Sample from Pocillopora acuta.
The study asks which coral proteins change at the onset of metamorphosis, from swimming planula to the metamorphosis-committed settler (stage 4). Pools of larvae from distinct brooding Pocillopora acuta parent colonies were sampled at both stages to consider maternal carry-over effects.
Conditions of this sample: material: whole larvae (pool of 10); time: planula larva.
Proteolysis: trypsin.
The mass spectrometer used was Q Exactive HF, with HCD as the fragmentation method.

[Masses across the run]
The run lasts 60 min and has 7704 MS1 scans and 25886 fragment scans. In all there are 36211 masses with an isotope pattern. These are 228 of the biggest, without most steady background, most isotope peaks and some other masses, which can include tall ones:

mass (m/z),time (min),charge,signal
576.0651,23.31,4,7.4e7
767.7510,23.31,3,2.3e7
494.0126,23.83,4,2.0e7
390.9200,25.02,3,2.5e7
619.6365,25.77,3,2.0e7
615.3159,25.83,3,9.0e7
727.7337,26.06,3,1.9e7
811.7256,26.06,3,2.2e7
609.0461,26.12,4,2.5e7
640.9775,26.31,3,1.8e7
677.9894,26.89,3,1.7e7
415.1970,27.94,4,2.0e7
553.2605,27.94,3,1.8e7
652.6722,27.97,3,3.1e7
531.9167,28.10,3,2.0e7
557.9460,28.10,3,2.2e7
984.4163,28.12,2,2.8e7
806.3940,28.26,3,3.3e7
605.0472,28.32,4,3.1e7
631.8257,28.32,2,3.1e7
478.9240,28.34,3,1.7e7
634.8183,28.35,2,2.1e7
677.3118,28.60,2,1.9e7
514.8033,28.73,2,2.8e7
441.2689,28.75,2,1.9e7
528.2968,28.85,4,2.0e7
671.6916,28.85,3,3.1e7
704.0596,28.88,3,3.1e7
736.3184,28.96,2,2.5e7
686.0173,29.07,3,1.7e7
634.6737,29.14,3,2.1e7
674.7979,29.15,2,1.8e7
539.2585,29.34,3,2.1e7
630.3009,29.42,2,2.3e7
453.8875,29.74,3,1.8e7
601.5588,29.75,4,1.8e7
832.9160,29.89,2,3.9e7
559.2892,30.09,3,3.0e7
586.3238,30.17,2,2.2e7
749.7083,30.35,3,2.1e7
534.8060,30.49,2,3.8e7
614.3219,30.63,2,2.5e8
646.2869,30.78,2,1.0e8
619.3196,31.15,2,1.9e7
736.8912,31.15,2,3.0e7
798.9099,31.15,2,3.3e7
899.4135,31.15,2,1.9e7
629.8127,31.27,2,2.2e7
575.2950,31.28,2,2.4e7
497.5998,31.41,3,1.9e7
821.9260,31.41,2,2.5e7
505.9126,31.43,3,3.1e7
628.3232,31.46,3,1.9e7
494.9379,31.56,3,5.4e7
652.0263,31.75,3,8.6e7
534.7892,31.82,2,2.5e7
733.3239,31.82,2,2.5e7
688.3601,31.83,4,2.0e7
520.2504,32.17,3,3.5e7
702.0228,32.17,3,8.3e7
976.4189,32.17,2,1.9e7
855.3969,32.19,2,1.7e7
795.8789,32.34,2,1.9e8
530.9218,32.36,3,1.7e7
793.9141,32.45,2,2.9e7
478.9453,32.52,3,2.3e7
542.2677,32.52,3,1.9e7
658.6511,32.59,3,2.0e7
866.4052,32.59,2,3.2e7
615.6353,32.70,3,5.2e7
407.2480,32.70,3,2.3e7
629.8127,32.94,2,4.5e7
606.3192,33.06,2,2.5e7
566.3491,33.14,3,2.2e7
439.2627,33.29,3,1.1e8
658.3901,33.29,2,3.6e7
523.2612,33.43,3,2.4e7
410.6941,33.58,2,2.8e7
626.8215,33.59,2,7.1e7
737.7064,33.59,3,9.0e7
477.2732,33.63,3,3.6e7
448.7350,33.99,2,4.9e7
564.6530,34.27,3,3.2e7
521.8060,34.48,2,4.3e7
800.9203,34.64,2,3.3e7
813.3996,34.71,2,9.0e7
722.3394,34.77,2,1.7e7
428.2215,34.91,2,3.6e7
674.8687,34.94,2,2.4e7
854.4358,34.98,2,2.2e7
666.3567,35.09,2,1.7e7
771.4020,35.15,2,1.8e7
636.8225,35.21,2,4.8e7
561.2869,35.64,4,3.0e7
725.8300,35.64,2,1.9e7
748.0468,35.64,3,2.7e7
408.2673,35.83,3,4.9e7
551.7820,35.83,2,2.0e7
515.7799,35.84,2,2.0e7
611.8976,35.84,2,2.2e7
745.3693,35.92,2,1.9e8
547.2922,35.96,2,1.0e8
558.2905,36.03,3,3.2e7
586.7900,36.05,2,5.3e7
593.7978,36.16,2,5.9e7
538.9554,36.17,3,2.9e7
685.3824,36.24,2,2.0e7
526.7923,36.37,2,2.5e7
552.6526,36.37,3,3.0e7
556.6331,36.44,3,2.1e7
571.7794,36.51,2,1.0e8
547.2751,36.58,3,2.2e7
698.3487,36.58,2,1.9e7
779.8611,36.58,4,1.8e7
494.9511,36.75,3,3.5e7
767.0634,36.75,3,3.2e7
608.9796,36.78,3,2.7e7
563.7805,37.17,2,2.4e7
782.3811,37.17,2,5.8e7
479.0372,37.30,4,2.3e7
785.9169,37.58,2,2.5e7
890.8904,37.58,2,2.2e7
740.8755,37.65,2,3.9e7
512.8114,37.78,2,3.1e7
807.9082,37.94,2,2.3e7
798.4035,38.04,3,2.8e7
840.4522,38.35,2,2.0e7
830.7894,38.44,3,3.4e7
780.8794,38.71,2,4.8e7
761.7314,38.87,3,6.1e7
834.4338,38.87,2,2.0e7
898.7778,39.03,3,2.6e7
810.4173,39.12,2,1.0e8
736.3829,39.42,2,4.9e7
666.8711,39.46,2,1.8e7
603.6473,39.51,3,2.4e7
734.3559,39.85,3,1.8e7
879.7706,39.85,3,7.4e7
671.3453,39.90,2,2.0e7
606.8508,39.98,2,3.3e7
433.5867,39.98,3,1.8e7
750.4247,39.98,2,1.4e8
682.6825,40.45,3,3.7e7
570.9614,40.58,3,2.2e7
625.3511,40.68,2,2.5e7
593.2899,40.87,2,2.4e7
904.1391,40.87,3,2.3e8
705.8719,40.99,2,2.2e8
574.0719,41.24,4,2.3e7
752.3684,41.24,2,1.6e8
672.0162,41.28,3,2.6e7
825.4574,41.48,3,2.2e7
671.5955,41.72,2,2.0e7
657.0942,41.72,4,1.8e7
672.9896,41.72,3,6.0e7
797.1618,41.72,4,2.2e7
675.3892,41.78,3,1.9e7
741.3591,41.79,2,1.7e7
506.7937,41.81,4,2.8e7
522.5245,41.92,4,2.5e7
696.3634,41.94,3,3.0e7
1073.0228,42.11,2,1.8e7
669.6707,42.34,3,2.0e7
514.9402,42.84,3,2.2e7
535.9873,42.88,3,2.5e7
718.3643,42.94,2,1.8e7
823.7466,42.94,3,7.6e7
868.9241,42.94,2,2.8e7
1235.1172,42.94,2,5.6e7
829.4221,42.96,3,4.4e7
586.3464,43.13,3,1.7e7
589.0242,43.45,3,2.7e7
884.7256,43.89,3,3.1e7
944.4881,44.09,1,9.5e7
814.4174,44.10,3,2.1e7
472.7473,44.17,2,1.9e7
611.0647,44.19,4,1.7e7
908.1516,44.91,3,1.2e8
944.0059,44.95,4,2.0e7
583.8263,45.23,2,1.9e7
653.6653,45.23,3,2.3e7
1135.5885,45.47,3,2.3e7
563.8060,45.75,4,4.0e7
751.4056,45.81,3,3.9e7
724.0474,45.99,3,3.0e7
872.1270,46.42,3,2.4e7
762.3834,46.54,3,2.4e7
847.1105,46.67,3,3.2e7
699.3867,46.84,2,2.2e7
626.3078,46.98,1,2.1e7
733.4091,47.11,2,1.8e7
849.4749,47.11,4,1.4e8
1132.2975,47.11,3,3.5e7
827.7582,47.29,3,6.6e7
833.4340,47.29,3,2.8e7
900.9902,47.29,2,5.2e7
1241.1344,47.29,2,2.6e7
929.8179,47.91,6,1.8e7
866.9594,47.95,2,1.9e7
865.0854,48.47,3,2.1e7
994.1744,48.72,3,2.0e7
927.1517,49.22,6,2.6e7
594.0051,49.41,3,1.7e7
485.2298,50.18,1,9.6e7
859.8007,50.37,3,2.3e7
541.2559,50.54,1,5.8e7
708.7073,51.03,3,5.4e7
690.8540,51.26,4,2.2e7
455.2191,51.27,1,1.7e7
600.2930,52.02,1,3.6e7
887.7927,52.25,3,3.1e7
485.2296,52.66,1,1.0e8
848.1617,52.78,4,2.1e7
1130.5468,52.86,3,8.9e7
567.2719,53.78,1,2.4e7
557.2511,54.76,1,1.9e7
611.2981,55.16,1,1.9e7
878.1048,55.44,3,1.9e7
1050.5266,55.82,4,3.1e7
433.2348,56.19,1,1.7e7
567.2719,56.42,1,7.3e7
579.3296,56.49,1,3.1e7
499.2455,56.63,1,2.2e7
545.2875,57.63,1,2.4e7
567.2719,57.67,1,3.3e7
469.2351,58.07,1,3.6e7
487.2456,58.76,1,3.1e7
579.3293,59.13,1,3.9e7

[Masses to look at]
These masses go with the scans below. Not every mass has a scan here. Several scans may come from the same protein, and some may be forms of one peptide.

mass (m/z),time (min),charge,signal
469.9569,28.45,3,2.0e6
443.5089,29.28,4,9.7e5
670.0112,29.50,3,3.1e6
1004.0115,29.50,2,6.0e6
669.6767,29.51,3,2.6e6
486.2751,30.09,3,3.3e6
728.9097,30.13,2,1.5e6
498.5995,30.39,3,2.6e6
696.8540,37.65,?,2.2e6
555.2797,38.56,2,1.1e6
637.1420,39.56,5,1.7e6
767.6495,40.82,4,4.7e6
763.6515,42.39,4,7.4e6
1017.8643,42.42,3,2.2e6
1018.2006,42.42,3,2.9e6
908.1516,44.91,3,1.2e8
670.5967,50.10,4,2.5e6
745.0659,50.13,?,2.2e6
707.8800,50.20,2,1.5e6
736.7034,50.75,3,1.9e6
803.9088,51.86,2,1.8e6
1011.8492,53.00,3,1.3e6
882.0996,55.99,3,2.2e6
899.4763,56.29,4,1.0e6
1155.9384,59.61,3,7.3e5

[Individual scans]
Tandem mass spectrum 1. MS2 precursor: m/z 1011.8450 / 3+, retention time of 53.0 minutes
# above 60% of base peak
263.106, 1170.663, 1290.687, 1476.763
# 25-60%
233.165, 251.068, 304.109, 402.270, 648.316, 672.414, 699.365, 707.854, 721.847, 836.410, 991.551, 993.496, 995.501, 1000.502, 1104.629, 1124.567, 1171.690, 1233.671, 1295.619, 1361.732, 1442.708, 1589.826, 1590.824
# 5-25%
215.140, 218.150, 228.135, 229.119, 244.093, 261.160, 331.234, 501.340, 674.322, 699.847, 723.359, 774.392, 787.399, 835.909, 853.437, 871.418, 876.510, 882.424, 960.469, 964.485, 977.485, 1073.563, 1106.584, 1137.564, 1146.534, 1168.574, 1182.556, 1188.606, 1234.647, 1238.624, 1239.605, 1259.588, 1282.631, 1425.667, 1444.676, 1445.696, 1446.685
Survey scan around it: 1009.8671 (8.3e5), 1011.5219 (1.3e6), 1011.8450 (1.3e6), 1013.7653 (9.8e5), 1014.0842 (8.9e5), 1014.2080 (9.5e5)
Assigned peaks:
y2: 218.150
internal ID: 229.119
a2: 233.165
internal EN: 244.093
b2: 261.160
y3: 331.234
y4: 402.270
y5: 501.340
b11^2+: 648.316
b12^2+: 721.847
b14^2+: 835.909
b14^2+ 13C: 836.410
b15^2+: 871.418
y8: 876.510
y9: 991.551
b8: 995.501
y10: 1104.629
b9: 1124.567
y11: 1233.671
b10: 1238.624
y12: 1290.687
b11: 1295.619
y13: 1361.732
b12-NH3: 1425.667
b12: 1442.708
y14: 1476.763
y15: 1589.826
y15 13C: 1590.824
Matches:
1. IFKKFDTDENGFIDAGELDDFLVALAK selected as M+2 | confident
Source protein: EF-hand domain-containing protein (PMEA_00028689, A0AAU9VWE7, Pocillopora meandrina)

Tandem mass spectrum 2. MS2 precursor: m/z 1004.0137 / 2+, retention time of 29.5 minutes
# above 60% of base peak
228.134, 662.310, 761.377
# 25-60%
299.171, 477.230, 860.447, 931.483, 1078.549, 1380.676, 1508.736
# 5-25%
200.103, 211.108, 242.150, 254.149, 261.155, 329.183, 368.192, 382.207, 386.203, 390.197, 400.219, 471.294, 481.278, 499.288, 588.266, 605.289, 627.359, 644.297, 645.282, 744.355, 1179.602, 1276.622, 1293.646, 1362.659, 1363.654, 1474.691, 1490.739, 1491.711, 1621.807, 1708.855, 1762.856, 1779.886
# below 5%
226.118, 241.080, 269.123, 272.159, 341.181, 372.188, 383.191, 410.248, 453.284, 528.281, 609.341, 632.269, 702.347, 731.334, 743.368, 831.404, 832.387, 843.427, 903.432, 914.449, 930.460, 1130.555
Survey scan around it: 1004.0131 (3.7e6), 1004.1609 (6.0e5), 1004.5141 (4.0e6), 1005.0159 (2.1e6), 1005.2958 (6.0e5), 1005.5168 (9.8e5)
Assigned peaks:
internal QA: 200.103
b2-NH3: 211.108
b2: 228.134
internal LQ: 242.150
internal ASL-H2O: 254.149
y2: 261.155
internal ASL: 272.159
b3: 299.171
internal SLQ: 329.183
b4-H2O: 368.192
y3-H2O: 372.188
b4: 386.203
y3: 390.197
internal QASL: 400.219
a5: 471.294
y4: 477.230
b5-H2O: 481.278
b5: 499.288
y5-NH3: 588.266
y5: 605.289
b6-H2O: 609.341
y6-H2O: 644.297
y6-NH3: 645.282
y6: 662.310
y7-H2O: 743.368
y7-NH3: 744.355
y7: 761.377
y8-NH3: 843.427
y8: 860.447
y9-NH3: 914.449
y9: 931.483
y10: 1078.549
b11-NH3: 1130.555
y11: 1179.602
y12-NH3: 1276.622
y12: 1293.646
y13-H2O: 1362.659
y13-NH3: 1363.654
y13: 1380.676
y14-NH3: 1491.711
y14: 1508.736
y15: 1621.807
y16: 1708.855
y17-NH3: 1762.856
y17: 1779.886
Matches:
1. VQASLQSNTFAVVGQSENK | confident
Source protein: Transcription factor BTF3 (pdam_00015091, A0A3M6UMN4, Pocillopora damicornis)

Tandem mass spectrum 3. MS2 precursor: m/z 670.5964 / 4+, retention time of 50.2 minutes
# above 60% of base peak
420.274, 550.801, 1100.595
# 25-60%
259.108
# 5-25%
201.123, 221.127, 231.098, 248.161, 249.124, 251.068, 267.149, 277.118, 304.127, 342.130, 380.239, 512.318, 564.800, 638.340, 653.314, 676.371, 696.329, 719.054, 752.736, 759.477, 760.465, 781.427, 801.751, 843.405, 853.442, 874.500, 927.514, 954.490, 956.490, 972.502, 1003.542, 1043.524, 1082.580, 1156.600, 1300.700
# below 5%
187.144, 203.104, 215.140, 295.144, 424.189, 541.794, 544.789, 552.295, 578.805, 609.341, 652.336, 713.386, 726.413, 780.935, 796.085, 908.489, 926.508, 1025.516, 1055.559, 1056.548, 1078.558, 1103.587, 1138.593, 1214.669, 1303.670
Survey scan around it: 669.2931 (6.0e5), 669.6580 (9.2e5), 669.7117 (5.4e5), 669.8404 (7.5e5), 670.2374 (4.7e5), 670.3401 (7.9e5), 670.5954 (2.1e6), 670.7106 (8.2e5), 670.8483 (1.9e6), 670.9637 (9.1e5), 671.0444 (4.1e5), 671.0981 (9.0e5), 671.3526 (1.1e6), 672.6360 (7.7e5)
Assigned peaks:
internal LS: 201.123
internal TE-CO: 203.104
internal TE: 231.098
y2: 248.161
a2: 249.124
b2-H2O: 259.108
internal FF-CO: 267.149
b2: 277.118
internal FF: 295.144
internal PED: 342.130
y6^2+: 380.239
b3: 424.189
internal IRIE: 512.318
y9-H2O^2+: 541.794
y9^2+: 550.801
y19^4+: 564.800
y15^3+: 609.341
y21^4+: 638.340
y18^3+: 719.054
y19^3+: 752.736
y6: 759.477
y13^2+: 780.935
y20^3+: 801.751
y7: 874.500
y8: 1003.542
y9-H2O: 1082.580
y9: 1100.595
y11: 1300.700
Matches:
1. [+42.0106]-SFFTEAEHKFLSIPEDIRIETK | confident
Source protein: Glycolipid transfer protein domain-containing protein (pdam_00009637, A0A3M6U0C3, Pocillopora damicornis)

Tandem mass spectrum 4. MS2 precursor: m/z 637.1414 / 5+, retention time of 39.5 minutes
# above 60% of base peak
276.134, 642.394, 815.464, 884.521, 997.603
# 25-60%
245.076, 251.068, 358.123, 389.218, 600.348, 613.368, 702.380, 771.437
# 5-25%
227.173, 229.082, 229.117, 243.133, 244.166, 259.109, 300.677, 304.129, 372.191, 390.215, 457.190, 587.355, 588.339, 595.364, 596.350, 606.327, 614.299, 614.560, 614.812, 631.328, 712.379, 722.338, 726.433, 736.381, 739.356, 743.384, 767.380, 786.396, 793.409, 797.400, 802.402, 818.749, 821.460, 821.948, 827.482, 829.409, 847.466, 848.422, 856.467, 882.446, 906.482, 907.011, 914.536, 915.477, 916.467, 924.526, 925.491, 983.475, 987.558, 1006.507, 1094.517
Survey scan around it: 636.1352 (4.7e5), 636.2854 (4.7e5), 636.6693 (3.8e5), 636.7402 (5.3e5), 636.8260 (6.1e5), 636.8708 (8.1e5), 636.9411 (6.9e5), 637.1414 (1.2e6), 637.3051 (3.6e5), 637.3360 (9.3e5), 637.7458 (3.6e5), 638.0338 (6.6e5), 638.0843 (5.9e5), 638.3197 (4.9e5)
Assigned peaks:
y2: 244.166
y6^2+: 372.191
b6-H2O: 595.364
b6-NH3: 596.350
y5: 606.327
b6: 613.368
y11^2+: 614.812
y13^2+: 736.381
y6: 743.384
y20^3+: 767.380
y21^3+: 786.396
y22^3+: 818.749
y7: 856.467
y16^2+: 915.477
Matches:
1. KLAVNSIPGIEEVNMIKDDGTVIHFTNPK selected as M+2 | leaning
2. KLAVNSIPGIEEVN[+0.9840]MIKDDGTVIHFTNPK selected as M+1 | doubtful
Source protein: Transcription factor BTF3 (pdam_00015091, A0A3M6UMN4, Pocillopora damicornis)

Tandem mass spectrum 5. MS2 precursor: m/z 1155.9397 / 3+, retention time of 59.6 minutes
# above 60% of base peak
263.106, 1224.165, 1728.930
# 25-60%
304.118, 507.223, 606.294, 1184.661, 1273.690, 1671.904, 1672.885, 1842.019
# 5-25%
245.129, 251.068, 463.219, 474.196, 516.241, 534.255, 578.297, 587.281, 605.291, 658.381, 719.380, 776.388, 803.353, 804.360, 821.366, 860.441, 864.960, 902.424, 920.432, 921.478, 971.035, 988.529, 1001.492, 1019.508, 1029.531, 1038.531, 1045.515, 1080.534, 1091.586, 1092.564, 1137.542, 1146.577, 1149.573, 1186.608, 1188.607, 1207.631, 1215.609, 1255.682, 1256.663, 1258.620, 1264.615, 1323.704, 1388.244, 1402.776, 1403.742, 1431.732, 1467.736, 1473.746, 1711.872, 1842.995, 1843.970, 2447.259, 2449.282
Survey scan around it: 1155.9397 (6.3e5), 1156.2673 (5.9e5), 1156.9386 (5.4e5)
Assigned peaks:
internal PF: 245.129
b4: 463.219
internal PFFD: 507.223
b5-H2O: 516.241
b5: 534.255
b6-H2O: 587.281
b6: 605.291
internal PFFDV: 606.294
y6: 658.381
internal PFFDVL: 719.380
b8-H2O: 803.353
b8: 821.366
y8: 860.441
y17^2+: 864.960
b9-H2O: 902.424
b9: 920.432
y19^2+: 971.035
y9: 988.529
b10-H2O: 1001.492
b10: 1019.508
y11: 1184.661
y23^2+: 1224.165
y12: 1255.682
y24^2+: 1273.690
y13: 1402.776
y16: 1671.904
y17-NH3: 1711.872
y17: 1728.930
y18: 1842.019
y23: 2447.259
Matches:
1. SFLDAASEVVPFFDVLGPTAFAPVKSDINGNIK | confident
Source protein: Glycolipid transfer protein domain-containing protein (pdam_00009637, A0A3M6U0C3, Pocillopora damicornis)

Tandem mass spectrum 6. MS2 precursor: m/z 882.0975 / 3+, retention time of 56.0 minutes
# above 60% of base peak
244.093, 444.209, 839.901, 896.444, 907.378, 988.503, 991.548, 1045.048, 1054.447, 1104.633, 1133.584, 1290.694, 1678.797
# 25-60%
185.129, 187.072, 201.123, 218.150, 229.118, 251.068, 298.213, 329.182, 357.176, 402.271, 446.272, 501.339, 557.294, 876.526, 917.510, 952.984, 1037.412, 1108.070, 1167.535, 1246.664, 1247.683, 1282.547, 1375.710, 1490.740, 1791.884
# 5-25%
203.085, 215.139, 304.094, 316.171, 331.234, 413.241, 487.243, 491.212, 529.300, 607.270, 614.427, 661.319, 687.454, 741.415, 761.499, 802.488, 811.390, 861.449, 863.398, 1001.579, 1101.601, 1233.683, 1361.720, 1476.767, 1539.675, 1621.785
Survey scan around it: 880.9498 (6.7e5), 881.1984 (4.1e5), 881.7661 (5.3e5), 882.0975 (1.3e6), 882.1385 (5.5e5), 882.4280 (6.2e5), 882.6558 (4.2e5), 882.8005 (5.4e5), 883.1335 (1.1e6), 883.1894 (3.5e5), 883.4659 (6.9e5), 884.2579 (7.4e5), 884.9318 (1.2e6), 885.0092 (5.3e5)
Assigned peaks:
y2-NH3: 201.123
y2: 218.150
internal DAG: 244.093
y3: 331.234
internal IDAG: 357.176
y4: 402.271
internal LDDF: 491.212
y5: 501.339
b5: 607.270
y6: 614.427
y7: 761.499
y8: 876.526
b8: 907.378
y9: 991.548
b9-NH3: 1037.412
b9: 1054.447
y10: 1104.633
b10: 1167.535
y11: 1233.683
b11: 1282.547
y12: 1290.694
y13: 1361.720
y14: 1476.767
b14: 1539.675
Matches:
1. KFDTDENGFIDAGELDDFLVALAK selected as M+1 | confident
Source protein: EF-hand domain-containing protein (PMEA_00028689, A0AAU9VWE7, Pocillopora meandrina)

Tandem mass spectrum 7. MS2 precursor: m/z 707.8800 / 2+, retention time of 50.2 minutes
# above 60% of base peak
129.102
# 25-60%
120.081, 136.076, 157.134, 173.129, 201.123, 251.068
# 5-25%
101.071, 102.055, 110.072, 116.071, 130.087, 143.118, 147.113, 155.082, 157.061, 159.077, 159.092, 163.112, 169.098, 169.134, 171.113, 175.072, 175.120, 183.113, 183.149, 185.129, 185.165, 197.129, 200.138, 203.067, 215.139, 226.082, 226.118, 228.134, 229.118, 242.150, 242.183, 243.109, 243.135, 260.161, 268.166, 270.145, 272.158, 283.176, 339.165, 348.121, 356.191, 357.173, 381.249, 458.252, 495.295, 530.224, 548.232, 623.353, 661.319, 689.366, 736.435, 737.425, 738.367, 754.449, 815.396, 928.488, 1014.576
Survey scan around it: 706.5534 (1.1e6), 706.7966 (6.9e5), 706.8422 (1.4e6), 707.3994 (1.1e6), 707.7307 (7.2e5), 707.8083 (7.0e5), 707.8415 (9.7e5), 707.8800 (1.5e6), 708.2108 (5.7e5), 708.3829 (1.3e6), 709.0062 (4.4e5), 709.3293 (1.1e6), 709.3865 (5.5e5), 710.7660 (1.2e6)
Assigned peaks:
immonium Q: 101.071
immonium E: 102.055
a2: 173.129
b2-H2O: 183.113
b2: 201.123
y2-H2O: 242.150
y2-NH3: 243.135
y2: 260.161
internal LPG: 268.166
b3: 272.158
internal AEM[+15.9949]: 348.121
y3-H2O: 356.191
y3-NH3: 357.173
internal LPGI: 381.249
internal PGILN: 495.295
b5-H2O: 530.224
b5: 548.232
internal PGILNQ: 623.353
b6: 661.319
y7-NH3: 737.425
y7: 754.449
b8: 815.396
b9: 928.488
y9: 1014.576
Matches:
1. SIAEM[+15.9949]LPGILNQL | confident
Source protein: Transcription factor BTF3 (pdam_00015091, A0A3M6UMN4, Pocillopora damicornis)

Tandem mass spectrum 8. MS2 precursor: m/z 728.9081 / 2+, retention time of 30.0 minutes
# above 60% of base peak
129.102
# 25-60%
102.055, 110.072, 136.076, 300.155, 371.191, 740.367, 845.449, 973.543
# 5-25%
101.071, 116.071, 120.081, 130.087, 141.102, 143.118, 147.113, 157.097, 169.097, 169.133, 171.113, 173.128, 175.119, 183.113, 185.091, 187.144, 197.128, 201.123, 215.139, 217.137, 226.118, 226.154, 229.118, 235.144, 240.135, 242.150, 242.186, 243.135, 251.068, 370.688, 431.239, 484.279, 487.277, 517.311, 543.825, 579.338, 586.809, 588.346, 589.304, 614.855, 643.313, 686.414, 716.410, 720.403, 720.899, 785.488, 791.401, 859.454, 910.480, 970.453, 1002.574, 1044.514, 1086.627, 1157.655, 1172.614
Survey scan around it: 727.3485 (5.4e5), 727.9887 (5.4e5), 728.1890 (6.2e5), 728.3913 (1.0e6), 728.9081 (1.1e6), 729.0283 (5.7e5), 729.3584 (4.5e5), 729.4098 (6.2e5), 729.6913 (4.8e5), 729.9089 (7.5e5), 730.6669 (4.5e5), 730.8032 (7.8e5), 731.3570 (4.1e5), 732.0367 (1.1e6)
Assigned peaks:
immonium Q: 101.071
immonium E: 102.055
y1: 175.119
a2: 201.123
b2: 229.118
internal AGL: 242.150
b3: 300.155
b4: 371.191
b5: 484.279
y9^2+: 487.277
y5: 517.311
y10^2+: 543.825
y11^2+: 579.338
y6: 588.346
y12^2+: 614.855
y7: 716.410
parent-NH3^2+: 720.403
parent-NH3^2+ 13C: 720.899
y8: 845.449
y9: 973.543
y10: 1086.627
y11: 1157.655
Matches:
1. DLAALKEQAAGLTR | confident
Source protein: Endoplasmic reticulum transmembrane protein (PMEA_00004682, A0AAU9WHT4, Pocillopora meandrina)

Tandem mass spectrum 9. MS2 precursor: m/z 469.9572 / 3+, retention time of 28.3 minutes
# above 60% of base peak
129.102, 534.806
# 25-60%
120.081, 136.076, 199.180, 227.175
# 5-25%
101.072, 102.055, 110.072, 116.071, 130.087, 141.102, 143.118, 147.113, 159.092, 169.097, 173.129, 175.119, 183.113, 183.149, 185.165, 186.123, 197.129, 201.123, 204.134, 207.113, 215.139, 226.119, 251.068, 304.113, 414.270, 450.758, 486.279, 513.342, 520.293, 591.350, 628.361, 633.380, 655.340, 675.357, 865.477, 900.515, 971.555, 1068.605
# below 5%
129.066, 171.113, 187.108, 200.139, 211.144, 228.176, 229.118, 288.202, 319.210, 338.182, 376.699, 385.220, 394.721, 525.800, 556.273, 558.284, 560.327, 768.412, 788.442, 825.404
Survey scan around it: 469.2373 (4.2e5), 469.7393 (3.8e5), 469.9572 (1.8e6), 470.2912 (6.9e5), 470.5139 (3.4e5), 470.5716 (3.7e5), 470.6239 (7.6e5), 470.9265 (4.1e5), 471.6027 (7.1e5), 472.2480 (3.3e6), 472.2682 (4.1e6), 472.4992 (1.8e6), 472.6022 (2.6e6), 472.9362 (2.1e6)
Assigned peaks:
internal AG-CO: 101.072
internal AG: 129.066
y1-H2O: 129.102
y1-NH3: 130.087
internal PA-CO: 141.102
internal IG-CO: 143.118
y1: 147.113
internal PA: 169.097
internal IG: 171.113
internal IP-CO: 183.149
y2-H2O: 186.123
y2-NH3: 187.108
internal VP: 197.129
a2: 199.180
y2: 204.134
internal IP: 211.144
internal PAG: 226.119
b2: 227.175
y4: 414.270
y9^2+: 450.758
y10^2+: 486.279
y5: 513.342
y11-H2O^2+: 525.800
y11^2+: 534.806
internal PAGSKD: 556.273
y12^2+: 591.350
y6: 628.361
y9: 900.515
y10: 971.555
y11: 1068.605
Matches:
1. ILIPAGSKDVPIGK | confident
Source protein: Dihydrolipoamide acetyltransferase component of pyruvate dehydrogenase complex (pdam_00011782, A0A3M6U299, Pocillopora damicornis)

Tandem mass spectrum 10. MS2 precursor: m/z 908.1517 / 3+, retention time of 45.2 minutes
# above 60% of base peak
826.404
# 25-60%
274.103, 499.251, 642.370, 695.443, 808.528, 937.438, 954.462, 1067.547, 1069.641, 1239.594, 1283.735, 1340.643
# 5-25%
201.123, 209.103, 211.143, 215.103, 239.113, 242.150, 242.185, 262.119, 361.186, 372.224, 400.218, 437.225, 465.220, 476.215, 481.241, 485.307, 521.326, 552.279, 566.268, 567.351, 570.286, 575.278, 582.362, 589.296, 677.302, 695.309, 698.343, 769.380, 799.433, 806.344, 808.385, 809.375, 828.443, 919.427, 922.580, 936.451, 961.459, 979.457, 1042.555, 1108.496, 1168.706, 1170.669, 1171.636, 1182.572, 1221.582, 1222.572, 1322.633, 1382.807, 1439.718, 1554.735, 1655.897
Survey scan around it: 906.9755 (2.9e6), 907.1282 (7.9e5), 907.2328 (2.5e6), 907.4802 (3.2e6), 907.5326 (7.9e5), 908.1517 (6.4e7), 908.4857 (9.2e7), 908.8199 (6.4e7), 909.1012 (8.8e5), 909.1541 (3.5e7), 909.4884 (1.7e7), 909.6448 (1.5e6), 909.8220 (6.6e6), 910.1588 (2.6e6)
Assigned peaks: no ion series assigned
Matches: none found

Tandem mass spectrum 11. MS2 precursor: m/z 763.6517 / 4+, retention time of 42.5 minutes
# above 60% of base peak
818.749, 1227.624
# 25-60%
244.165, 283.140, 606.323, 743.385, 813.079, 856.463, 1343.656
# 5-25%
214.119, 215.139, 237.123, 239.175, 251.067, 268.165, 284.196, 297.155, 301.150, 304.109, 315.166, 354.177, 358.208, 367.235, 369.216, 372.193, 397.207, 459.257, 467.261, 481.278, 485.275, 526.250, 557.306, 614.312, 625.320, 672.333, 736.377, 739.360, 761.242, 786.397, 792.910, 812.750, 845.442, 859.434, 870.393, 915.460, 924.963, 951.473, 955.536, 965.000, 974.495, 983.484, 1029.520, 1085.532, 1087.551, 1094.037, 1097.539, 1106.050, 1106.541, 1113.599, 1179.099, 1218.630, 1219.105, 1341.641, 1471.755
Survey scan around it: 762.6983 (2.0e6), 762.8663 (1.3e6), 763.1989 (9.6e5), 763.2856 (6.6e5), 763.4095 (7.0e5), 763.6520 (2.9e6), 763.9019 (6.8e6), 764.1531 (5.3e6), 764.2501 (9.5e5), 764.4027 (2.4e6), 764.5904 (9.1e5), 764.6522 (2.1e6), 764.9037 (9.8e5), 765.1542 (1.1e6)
Assigned peaks:
internal VN: 214.119
y2: 244.165
internal IPG: 268.165
internal VNS-H2O: 283.140
b3: 284.196
internal NSI-H2O: 297.155
internal VNS: 301.150
internal NSI: 315.166
y3: 358.208
y6^2+: 372.193
internal PGIE: 397.207
y4: 459.257
b5-H2O: 467.261
b5: 485.275
internal PGIEE: 526.250
y10^2+: 557.306
y5: 606.323
internal PGIEEV: 625.320
y12^2+: 672.333
y13^2+: 736.377
y6: 743.385
y21^3+: 786.397
y22^3+: 818.749
y7: 856.463
y16^2+: 915.460
y8: 955.536
y17^2+: 965.000
y18^2+: 1029.520
y19-NH3^2+: 1085.532
y19^2+: 1094.037
y10: 1113.599
y21^2+: 1179.099
y22-H2O^2+: 1218.630
y22-NH3^2+: 1219.105
y22^2+: 1227.624
y12: 1343.656
y13: 1471.755
Matches:
1. LAVNSIPGIEEVNMIKDDGTVIHFTNPK | confident
Source protein: Transcription factor BTF3 (pdam_00015091, A0A3M6UMN4, Pocillopora damicornis)

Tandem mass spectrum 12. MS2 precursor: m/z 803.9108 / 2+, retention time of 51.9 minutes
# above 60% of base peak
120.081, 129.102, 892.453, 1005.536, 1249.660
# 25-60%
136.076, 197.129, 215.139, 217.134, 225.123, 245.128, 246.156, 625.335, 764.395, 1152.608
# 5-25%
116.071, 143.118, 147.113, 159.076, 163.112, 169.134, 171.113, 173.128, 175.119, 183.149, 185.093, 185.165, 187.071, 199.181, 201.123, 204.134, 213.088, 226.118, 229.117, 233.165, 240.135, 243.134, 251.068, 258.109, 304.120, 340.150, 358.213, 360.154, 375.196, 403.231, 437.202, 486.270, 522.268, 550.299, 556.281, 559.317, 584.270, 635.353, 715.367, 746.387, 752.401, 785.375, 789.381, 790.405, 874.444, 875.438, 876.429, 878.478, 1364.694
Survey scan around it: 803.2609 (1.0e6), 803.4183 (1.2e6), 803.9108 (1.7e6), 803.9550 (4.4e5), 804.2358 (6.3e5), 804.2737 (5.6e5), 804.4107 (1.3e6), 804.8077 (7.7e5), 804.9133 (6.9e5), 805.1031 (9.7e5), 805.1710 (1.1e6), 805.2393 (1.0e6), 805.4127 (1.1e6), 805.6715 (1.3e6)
Assigned peaks:
immonium F: 120.081
y1: 175.119
internal DP-CO: 185.093
internal LD-CO: 201.123
internal DP: 213.088
a2: 215.139
internal PF-CO: 217.134
b2-H2O: 225.123
internal LD: 229.117
b2: 243.134
internal PF: 245.128
y2: 246.156
internal QE: 258.109
b3-H2O: 340.150
internal PFL: 358.213
internal DPF: 360.154
y3: 375.196
b4-H2O: 437.202
internal PFLQ: 486.270
y4: 522.268
b5-H2O: 584.270
y10^2+: 625.335
y5: 635.353
b6: 715.367
y6-H2O: 746.387
y6: 764.395
y7-H2O: 874.444
y7: 892.453
y8: 1005.536
y9: 1152.608
y10: 1249.660
y11: 1364.694
Matches:
1. ELDPFLQELFEAR | confident
Source protein: EF-hand domain-containing protein (PMEA_00028689, A0AAU9VWE7, Pocillopora meandrina)

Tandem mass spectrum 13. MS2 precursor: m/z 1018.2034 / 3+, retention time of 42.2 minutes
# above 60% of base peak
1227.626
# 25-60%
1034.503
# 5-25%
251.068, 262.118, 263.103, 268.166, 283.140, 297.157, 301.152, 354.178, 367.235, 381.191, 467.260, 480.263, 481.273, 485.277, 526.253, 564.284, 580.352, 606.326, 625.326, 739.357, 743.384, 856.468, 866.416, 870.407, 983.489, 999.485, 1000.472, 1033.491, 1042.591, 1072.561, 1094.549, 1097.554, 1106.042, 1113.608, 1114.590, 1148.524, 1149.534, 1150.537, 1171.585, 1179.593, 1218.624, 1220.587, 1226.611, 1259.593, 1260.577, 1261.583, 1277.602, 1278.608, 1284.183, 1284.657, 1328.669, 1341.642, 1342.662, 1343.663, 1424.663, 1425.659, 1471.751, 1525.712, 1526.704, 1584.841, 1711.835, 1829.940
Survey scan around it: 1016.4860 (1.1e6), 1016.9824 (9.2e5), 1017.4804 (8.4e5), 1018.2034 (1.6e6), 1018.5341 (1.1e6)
Assigned peaks:
internal IPG: 268.166
internal VNS-H2O: 283.140
internal VNS: 301.152
b5-H2O: 467.260
b5: 485.277
internal PGIEE: 526.253
b6-H2O: 580.352
y5: 606.326
y6: 743.384
y7: 856.468
y10: 1113.608
y22-H2O^2+: 1218.624
y22^2+: 1227.626
y23^2+: 1284.183
y12: 1343.663
y13: 1471.751
y14: 1584.841
y16: 1829.940
Matches:
1. LAVNSIPGIEEVNMIKDDGTVIHFTNPK selected as M+1 | fairly confident
Source protein: Transcription factor BTF3 (pdam_00015091, A0A3M6UMN4, Pocillopora damicornis)

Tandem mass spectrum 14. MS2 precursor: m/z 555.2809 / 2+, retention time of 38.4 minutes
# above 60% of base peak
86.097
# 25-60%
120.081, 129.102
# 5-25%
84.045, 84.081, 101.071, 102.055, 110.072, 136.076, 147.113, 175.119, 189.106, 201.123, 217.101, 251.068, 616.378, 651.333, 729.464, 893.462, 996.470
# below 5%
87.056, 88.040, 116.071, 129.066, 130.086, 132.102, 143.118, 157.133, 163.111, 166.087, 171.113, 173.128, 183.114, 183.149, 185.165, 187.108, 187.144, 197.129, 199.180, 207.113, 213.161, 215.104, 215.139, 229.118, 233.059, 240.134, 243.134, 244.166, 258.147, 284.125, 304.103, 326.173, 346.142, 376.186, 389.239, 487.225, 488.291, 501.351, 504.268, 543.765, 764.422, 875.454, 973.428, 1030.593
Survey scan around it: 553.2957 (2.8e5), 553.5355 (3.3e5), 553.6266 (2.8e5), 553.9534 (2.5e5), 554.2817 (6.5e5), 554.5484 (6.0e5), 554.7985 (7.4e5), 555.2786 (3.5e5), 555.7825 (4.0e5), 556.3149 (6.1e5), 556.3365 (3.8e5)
Assigned peaks:
immonium E-H2O: 84.045
immonium K-NH3: 84.081
immonium L/I: 86.097
immonium D: 88.040
immonium E: 102.055
immonium F: 120.081
y1-H2O: 129.102
y1-NH3: 130.086
y1: 147.113
a2: 189.106
internal DL-CO: 201.123
internal EI-CO: 215.139
b2: 217.101
internal DL: 229.118
internal CE: 233.059
internal EI: 243.134
y2-H2O: 258.147
y5^2+: 326.173
b3: 346.142
internal IFD: 376.186
y3: 389.239
y4: 504.268
y5: 651.333
y6: 764.422
y7-H2O: 875.454
y7: 893.462
y8: 996.470
Matches:
1. LCEIFDLEK | fairly confident
Source protein: DEK-C domain-containing protein (pdam_00012735, A0A3M6TTF5, Pocillopora damicornis)

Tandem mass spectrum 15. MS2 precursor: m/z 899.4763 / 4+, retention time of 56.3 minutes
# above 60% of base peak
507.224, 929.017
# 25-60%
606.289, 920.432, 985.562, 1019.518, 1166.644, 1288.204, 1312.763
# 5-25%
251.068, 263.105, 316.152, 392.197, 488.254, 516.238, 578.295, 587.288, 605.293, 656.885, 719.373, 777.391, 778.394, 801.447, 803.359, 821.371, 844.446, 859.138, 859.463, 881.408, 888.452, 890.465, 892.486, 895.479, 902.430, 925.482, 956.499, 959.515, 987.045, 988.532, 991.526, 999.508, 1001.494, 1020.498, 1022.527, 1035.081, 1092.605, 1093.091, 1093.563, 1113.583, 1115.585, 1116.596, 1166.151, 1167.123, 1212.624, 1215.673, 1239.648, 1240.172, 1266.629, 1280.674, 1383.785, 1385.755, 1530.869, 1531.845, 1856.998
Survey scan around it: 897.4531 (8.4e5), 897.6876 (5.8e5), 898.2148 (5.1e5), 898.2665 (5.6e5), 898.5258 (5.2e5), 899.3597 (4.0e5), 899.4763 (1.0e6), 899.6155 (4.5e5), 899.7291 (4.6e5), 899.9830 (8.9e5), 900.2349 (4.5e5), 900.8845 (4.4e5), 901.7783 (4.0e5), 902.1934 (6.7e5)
Assigned peaks:
internal FD: 263.105
internal SEV: 316.152
internal PFF: 392.197
internal PTAFA: 488.254
internal PFFD: 507.224
b5-H2O: 516.238
b6-H2O: 587.288
b6: 605.293
internal PFFDV: 606.289
y12^2+: 656.885
internal PFFDVL: 719.373
y15^2+: 801.447
b8-H2O: 803.359
b8: 821.371
y24^3+: 859.138
b9-H2O: 902.430
b9: 920.432
y18^2+: 929.017
y19^2+: 985.562
y9: 988.532
b10-H2O: 1001.494
b10: 1019.518
y20^2+: 1035.081
y21^2+: 1092.605
y22^2+: 1166.151
y22^2+ 13C: 1166.644
y24^2+: 1288.204
y12: 1312.763
y13: 1383.785
y14: 1530.869
Matches:
1. SFLDAASEVVPFFDVLGPTAFAPVKSDINGNIKK selected as M+1 | fairly confident
Source protein: Glycolipid transfer protein domain-containing protein (pdam_00009637, A0A3M6U0C3, Pocillopora damicornis)

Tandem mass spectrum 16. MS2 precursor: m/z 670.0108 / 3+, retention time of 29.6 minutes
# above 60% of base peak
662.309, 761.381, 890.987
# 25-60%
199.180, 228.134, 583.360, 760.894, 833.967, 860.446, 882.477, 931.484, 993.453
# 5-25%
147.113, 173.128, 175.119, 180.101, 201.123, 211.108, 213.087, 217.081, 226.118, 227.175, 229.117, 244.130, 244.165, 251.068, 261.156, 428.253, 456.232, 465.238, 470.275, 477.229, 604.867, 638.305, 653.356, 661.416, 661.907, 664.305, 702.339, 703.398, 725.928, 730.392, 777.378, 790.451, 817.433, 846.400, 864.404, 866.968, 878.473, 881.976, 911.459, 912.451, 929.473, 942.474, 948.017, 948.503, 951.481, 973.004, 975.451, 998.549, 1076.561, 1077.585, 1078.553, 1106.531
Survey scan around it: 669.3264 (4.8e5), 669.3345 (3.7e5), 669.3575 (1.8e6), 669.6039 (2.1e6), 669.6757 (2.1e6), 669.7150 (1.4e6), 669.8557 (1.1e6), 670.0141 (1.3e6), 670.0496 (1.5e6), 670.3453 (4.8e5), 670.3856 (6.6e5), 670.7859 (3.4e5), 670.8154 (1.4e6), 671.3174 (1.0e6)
Assigned peaks:
y1: 147.113
b2-NH3: 211.108
b2: 228.134
y2-NH3: 244.130
y2: 261.156
y4: 477.229
y6: 662.309
y7: 761.381
y8: 860.446
b9-H2O: 911.459
b9-NH3: 912.451
b9: 929.473
y9: 931.484
y10: 1078.553
Matches:
1. VQASLQSNTFAVVGQSENK selected as M+1 | confident
Source protein: Transcription factor BTF3 (pdam_00015091, A0A3M6UMN4, Pocillopora damicornis)

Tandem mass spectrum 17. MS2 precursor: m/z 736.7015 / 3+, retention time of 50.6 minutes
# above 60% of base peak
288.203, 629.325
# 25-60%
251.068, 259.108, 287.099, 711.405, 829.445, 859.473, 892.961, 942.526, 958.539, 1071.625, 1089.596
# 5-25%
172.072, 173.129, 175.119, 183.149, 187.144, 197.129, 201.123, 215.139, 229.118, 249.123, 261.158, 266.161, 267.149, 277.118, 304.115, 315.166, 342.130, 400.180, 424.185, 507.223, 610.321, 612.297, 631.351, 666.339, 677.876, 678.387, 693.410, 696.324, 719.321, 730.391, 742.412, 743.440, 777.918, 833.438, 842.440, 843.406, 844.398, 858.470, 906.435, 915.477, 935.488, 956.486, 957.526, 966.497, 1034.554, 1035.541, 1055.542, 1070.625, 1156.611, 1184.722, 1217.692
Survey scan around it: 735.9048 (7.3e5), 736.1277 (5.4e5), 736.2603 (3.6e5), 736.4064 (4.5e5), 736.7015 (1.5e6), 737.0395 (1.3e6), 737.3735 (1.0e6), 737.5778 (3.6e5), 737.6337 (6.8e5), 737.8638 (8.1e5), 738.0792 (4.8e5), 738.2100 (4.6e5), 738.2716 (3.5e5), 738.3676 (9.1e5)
Compared with scan 3, the neutral mass is about 471.27 Da lighter. Shared peaks include that scan's b2 and b3. Shifted by that mass, divided by the ion's charge: that scan's y6 to 288.203 (y2 here), y9 to 629.325 (y5 here), y9^2+ to 315.166 (y5^2+ here), y11 to 829.445 (y7 here).
Assigned peaks:
internal LS-CO: 173.129
y1: 175.119
internal LS: 201.123
internal DI: 229.118
a2: 249.123
b2-H2O: 259.108
internal FL: 261.158
internal HK: 266.161
b2: 277.118
y2: 288.203
y5^2+: 315.166
internal PED: 342.130
b3: 424.185
b4-H2O: 507.223
y5-NH3: 612.297
y5: 629.325
y11^2+: 677.876
y6: 742.412
y13^2+: 777.918
y7: 829.445
y14-H2O^2+: 833.438
y14^2+: 842.440
y15^2+: 892.961
y8: 942.526
y16^2+: 966.497
y9: 1089.596
y10: 1217.692
Matches:
1. [+42.0106]-SFFTEAEHKFLSIPEDIR | confident
Source protein: Glycolipid transfer protein domain-containing protein (pdam_00009637, A0A3M6U0C3, Pocillopora damicornis)

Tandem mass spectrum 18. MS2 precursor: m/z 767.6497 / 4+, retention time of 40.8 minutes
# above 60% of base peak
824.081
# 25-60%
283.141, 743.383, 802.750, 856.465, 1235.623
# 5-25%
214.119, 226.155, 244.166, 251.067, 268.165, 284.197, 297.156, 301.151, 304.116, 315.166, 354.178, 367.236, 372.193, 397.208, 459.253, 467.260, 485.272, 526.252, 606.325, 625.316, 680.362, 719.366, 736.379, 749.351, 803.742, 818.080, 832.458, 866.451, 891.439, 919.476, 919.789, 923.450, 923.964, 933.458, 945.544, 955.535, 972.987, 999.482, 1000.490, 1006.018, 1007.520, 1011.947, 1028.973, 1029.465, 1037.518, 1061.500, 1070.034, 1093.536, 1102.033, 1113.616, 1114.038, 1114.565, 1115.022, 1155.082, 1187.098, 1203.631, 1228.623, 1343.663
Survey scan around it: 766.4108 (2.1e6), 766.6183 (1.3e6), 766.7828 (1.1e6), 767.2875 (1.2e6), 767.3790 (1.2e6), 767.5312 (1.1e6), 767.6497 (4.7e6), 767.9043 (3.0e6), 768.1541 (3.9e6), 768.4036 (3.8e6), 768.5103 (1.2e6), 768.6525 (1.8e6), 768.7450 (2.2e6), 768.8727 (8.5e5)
Compared with scan 11, the neutral mass is about 15.99 Da heavier. The peaks in common include that scan's y5, y6, y6^2+, y7, y8, y10, y12 and y13^2+. Moved by the same mass, divided by the ion's charge: scan 11's y16^2+ to 923.450, y17^2+ to 972.987, y18^2+ to 1037.518, y19^2+ to 1102.033, y21^2+ to 1187.098.
Assigned peaks:
internal VN: 214.119
y2-H2O: 226.155
y2: 244.166
internal IPG: 268.165
internal VNS-H2O: 283.141
b3: 284.197
internal NSI-H2O: 297.156
internal VNS: 301.151
internal NSI: 315.166
y6^2+: 372.193
internal PGIE: 397.208
y4: 459.253
b5-H2O: 467.260
b5: 485.272
internal PGIEE: 526.252
y5: 606.325
internal PGIEEV: 625.316
y13^2+: 736.379
y6: 743.383
y22^3+: 824.081
y7: 856.465
y15^2+: 866.451
y16^2+: 923.450
y8: 955.535
y17^2+: 972.987
y18^2+: 1037.518
y19-CH4SO^2+: 1070.034
y19-NH3^2+: 1093.536
y19^2+: 1102.033
y10: 1113.616
y21^2+: 1187.098
y11: 1228.623
y22^2+: 1235.623
y12: 1343.663
Matches:
1. LAVNSIPGIEEVNM[+15.9949]IKDDGTVIHFTNPK | confident
Source protein: Transcription factor BTF3 (pdam_00015091, A0A3M6UMN4, Pocillopora damicornis)

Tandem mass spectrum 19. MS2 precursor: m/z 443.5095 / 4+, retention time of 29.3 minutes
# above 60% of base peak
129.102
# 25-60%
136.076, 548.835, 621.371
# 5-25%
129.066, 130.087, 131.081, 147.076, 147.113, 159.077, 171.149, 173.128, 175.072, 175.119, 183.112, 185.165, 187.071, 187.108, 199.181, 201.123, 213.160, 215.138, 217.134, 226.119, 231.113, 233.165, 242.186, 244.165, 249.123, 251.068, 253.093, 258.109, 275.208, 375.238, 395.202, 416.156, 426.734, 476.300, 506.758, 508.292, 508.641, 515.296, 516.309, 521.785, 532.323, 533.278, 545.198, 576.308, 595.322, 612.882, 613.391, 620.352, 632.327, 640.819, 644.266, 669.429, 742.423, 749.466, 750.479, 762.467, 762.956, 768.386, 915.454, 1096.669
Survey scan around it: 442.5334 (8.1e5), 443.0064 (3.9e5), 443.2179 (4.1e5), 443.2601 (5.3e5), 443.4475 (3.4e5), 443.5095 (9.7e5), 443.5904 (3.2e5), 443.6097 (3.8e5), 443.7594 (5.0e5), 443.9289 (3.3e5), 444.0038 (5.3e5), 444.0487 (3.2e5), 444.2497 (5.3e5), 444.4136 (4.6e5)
Assigned peaks:
immonium Y: 136.076
a2: 147.076
b2: 175.072
y1: 175.119
internal AGE: 258.109
y6^2+: 375.238
y3: 395.202
internal KPLH: 476.300
y4: 508.292
y13^3+: 508.641
y14^3+: 532.323
y9^2+: 548.835
y10^2+: 612.882
y5: 621.371
y11^2+: 669.429
y6: 749.466
y13^2+: 762.467
y9: 1096.669
Matches:
1. SSAGELKPLHKLLYGR selected as M+2 | confident
Source protein: DEK-C domain-containing protein (pdam_00012735, A0A3M6TTF5, Pocillopora damicornis)

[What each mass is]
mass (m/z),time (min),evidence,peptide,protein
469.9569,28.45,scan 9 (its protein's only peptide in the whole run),ILIPAGSKDVPIGK,Dihydrolipoamide acetyltransferase component of pyruvate dehydrogenase complex (A0A3M6U299) (rests on one peptide)
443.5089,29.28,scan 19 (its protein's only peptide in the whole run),SSAGELKPLHKLLYGR selected as M+2,DEK-C domain-containing protein (A0A3M6TTF5) (rests on one peptide)
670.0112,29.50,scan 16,VQASLQSNTFAVVGQSENK selected as M+1,Transcription factor BTF3 (A0A3M6UMN4)
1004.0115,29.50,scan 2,VQASLQSNTFAVVGQSENK,Transcription factor BTF3 (A0A3M6UMN4)
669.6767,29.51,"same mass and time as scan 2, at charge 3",VQASLQSNTFAVVGQSENK,Transcription factor BTF3 (A0A3M6UMN4)
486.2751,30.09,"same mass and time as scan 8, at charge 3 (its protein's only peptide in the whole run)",DLAALKEQAAGLTR,Endoplasmic reticulum transmembrane protein (A0AAU9WHT4) (rests on one peptide)
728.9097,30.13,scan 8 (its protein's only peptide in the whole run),DLAALKEQAAGLTR,Endoplasmic reticulum transmembrane protein (A0AAU9WHT4) (rests on one peptide)
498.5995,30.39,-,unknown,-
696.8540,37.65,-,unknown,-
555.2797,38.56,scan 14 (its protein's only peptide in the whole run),LCEIFDLEK,DEK-C domain-containing protein (A0A3M6TTF5) (rests on one peptide)
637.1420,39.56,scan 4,KLAVNSIPGIEEVNMIKDDGTVIHFTNPK selected as M+2 (uncertain),Transcription factor BTF3 (A0A3M6UMN4)
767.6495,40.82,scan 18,LAVNSIPGIEEVNM[+15.9949]IKDDGTVIHFTNPK,Transcription factor BTF3 (A0A3M6UMN4)
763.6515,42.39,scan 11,LAVNSIPGIEEVNMIKDDGTVIHFTNPK,Transcription factor BTF3 (A0A3M6UMN4)
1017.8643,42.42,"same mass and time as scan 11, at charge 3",LAVNSIPGIEEVNMIKDDGTVIHFTNPK,Transcription factor BTF3 (A0A3M6UMN4)
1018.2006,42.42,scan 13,LAVNSIPGIEEVNMIKDDGTVIHFTNPK selected as M+1,Transcription factor BTF3 (A0A3M6UMN4)
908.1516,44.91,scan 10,unknown,-
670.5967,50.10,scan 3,[+42.0106]-SFFTEAEHKFLSIPEDIRIETK,Glycolipid transfer protein domain-containing protein (A0A3M6U0C3)
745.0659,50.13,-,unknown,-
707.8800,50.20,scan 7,SIAEM[+15.9949]LPGILNQL,Transcription factor BTF3 (A0A3M6UMN4)
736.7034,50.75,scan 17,[+42.0106]-SFFTEAEHKFLSIPEDIR,Glycolipid transfer protein domain-containing protein (A0A3M6U0C3)
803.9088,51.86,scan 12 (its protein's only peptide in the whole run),ELDPFLQELFEAR,EF-hand domain-containing protein (A0AAU9VWE7) (rests on one peptide)
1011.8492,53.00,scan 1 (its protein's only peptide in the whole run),IFKKFDTDENGFIDAGELDDFLVALAK selected as M+2,EF-hand domain-containing protein (A0AAU9VWE7) (rests on one peptide)
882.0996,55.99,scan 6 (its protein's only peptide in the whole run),KFDTDENGFIDAGELDDFLVALAK selected as M+1,EF-hand domain-containing protein (A0AAU9VWE7) (rests on one peptide)
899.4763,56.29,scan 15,SFLDAASEVVPFFDVLGPTAFAPVKSDINGNIKK selected as M+1,Glycolipid transfer protein domain-containing protein (A0A3M6U0C3)
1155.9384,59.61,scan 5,SFLDAASEVVPFFDVLGPTAFAPVKSDINGNIK,Glycolipid transfer protein domain-containing protein (A0A3M6U0C3)

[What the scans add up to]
- Scans 1, 6 and 12: 3 peptides of EF-hand domain-containing protein (PMEA_00028689, A0AAU9VWE7, Pocillopora meandrina). These scans cover residues 28-54 and 290-302 of its 571 residues.
- Scans 2, 4, 7, 11, 13, 16 and 18: 4 peptides of Transcription factor BTF3 (pdam_00015091, A0A3M6UMN4, Pocillopora damicornis). These scans cover residues 57-117 of its 169 residues.
- Scans 3, 5, 15 and 17: 4 peptides of Glycolipid transfer protein domain-containing protein (pdam_00009637, A0A3M6U0C3, Pocillopora damicornis). These scans cover residues 2-57 of its 203 residues.
- Scans 14 and 19: 2 peptides of DEK-C domain-containing protein (pdam_00012735, A0A3M6TTF5, Pocillopora damicornis). These scans cover residues 125-140 and 184-192 of its 442 residues.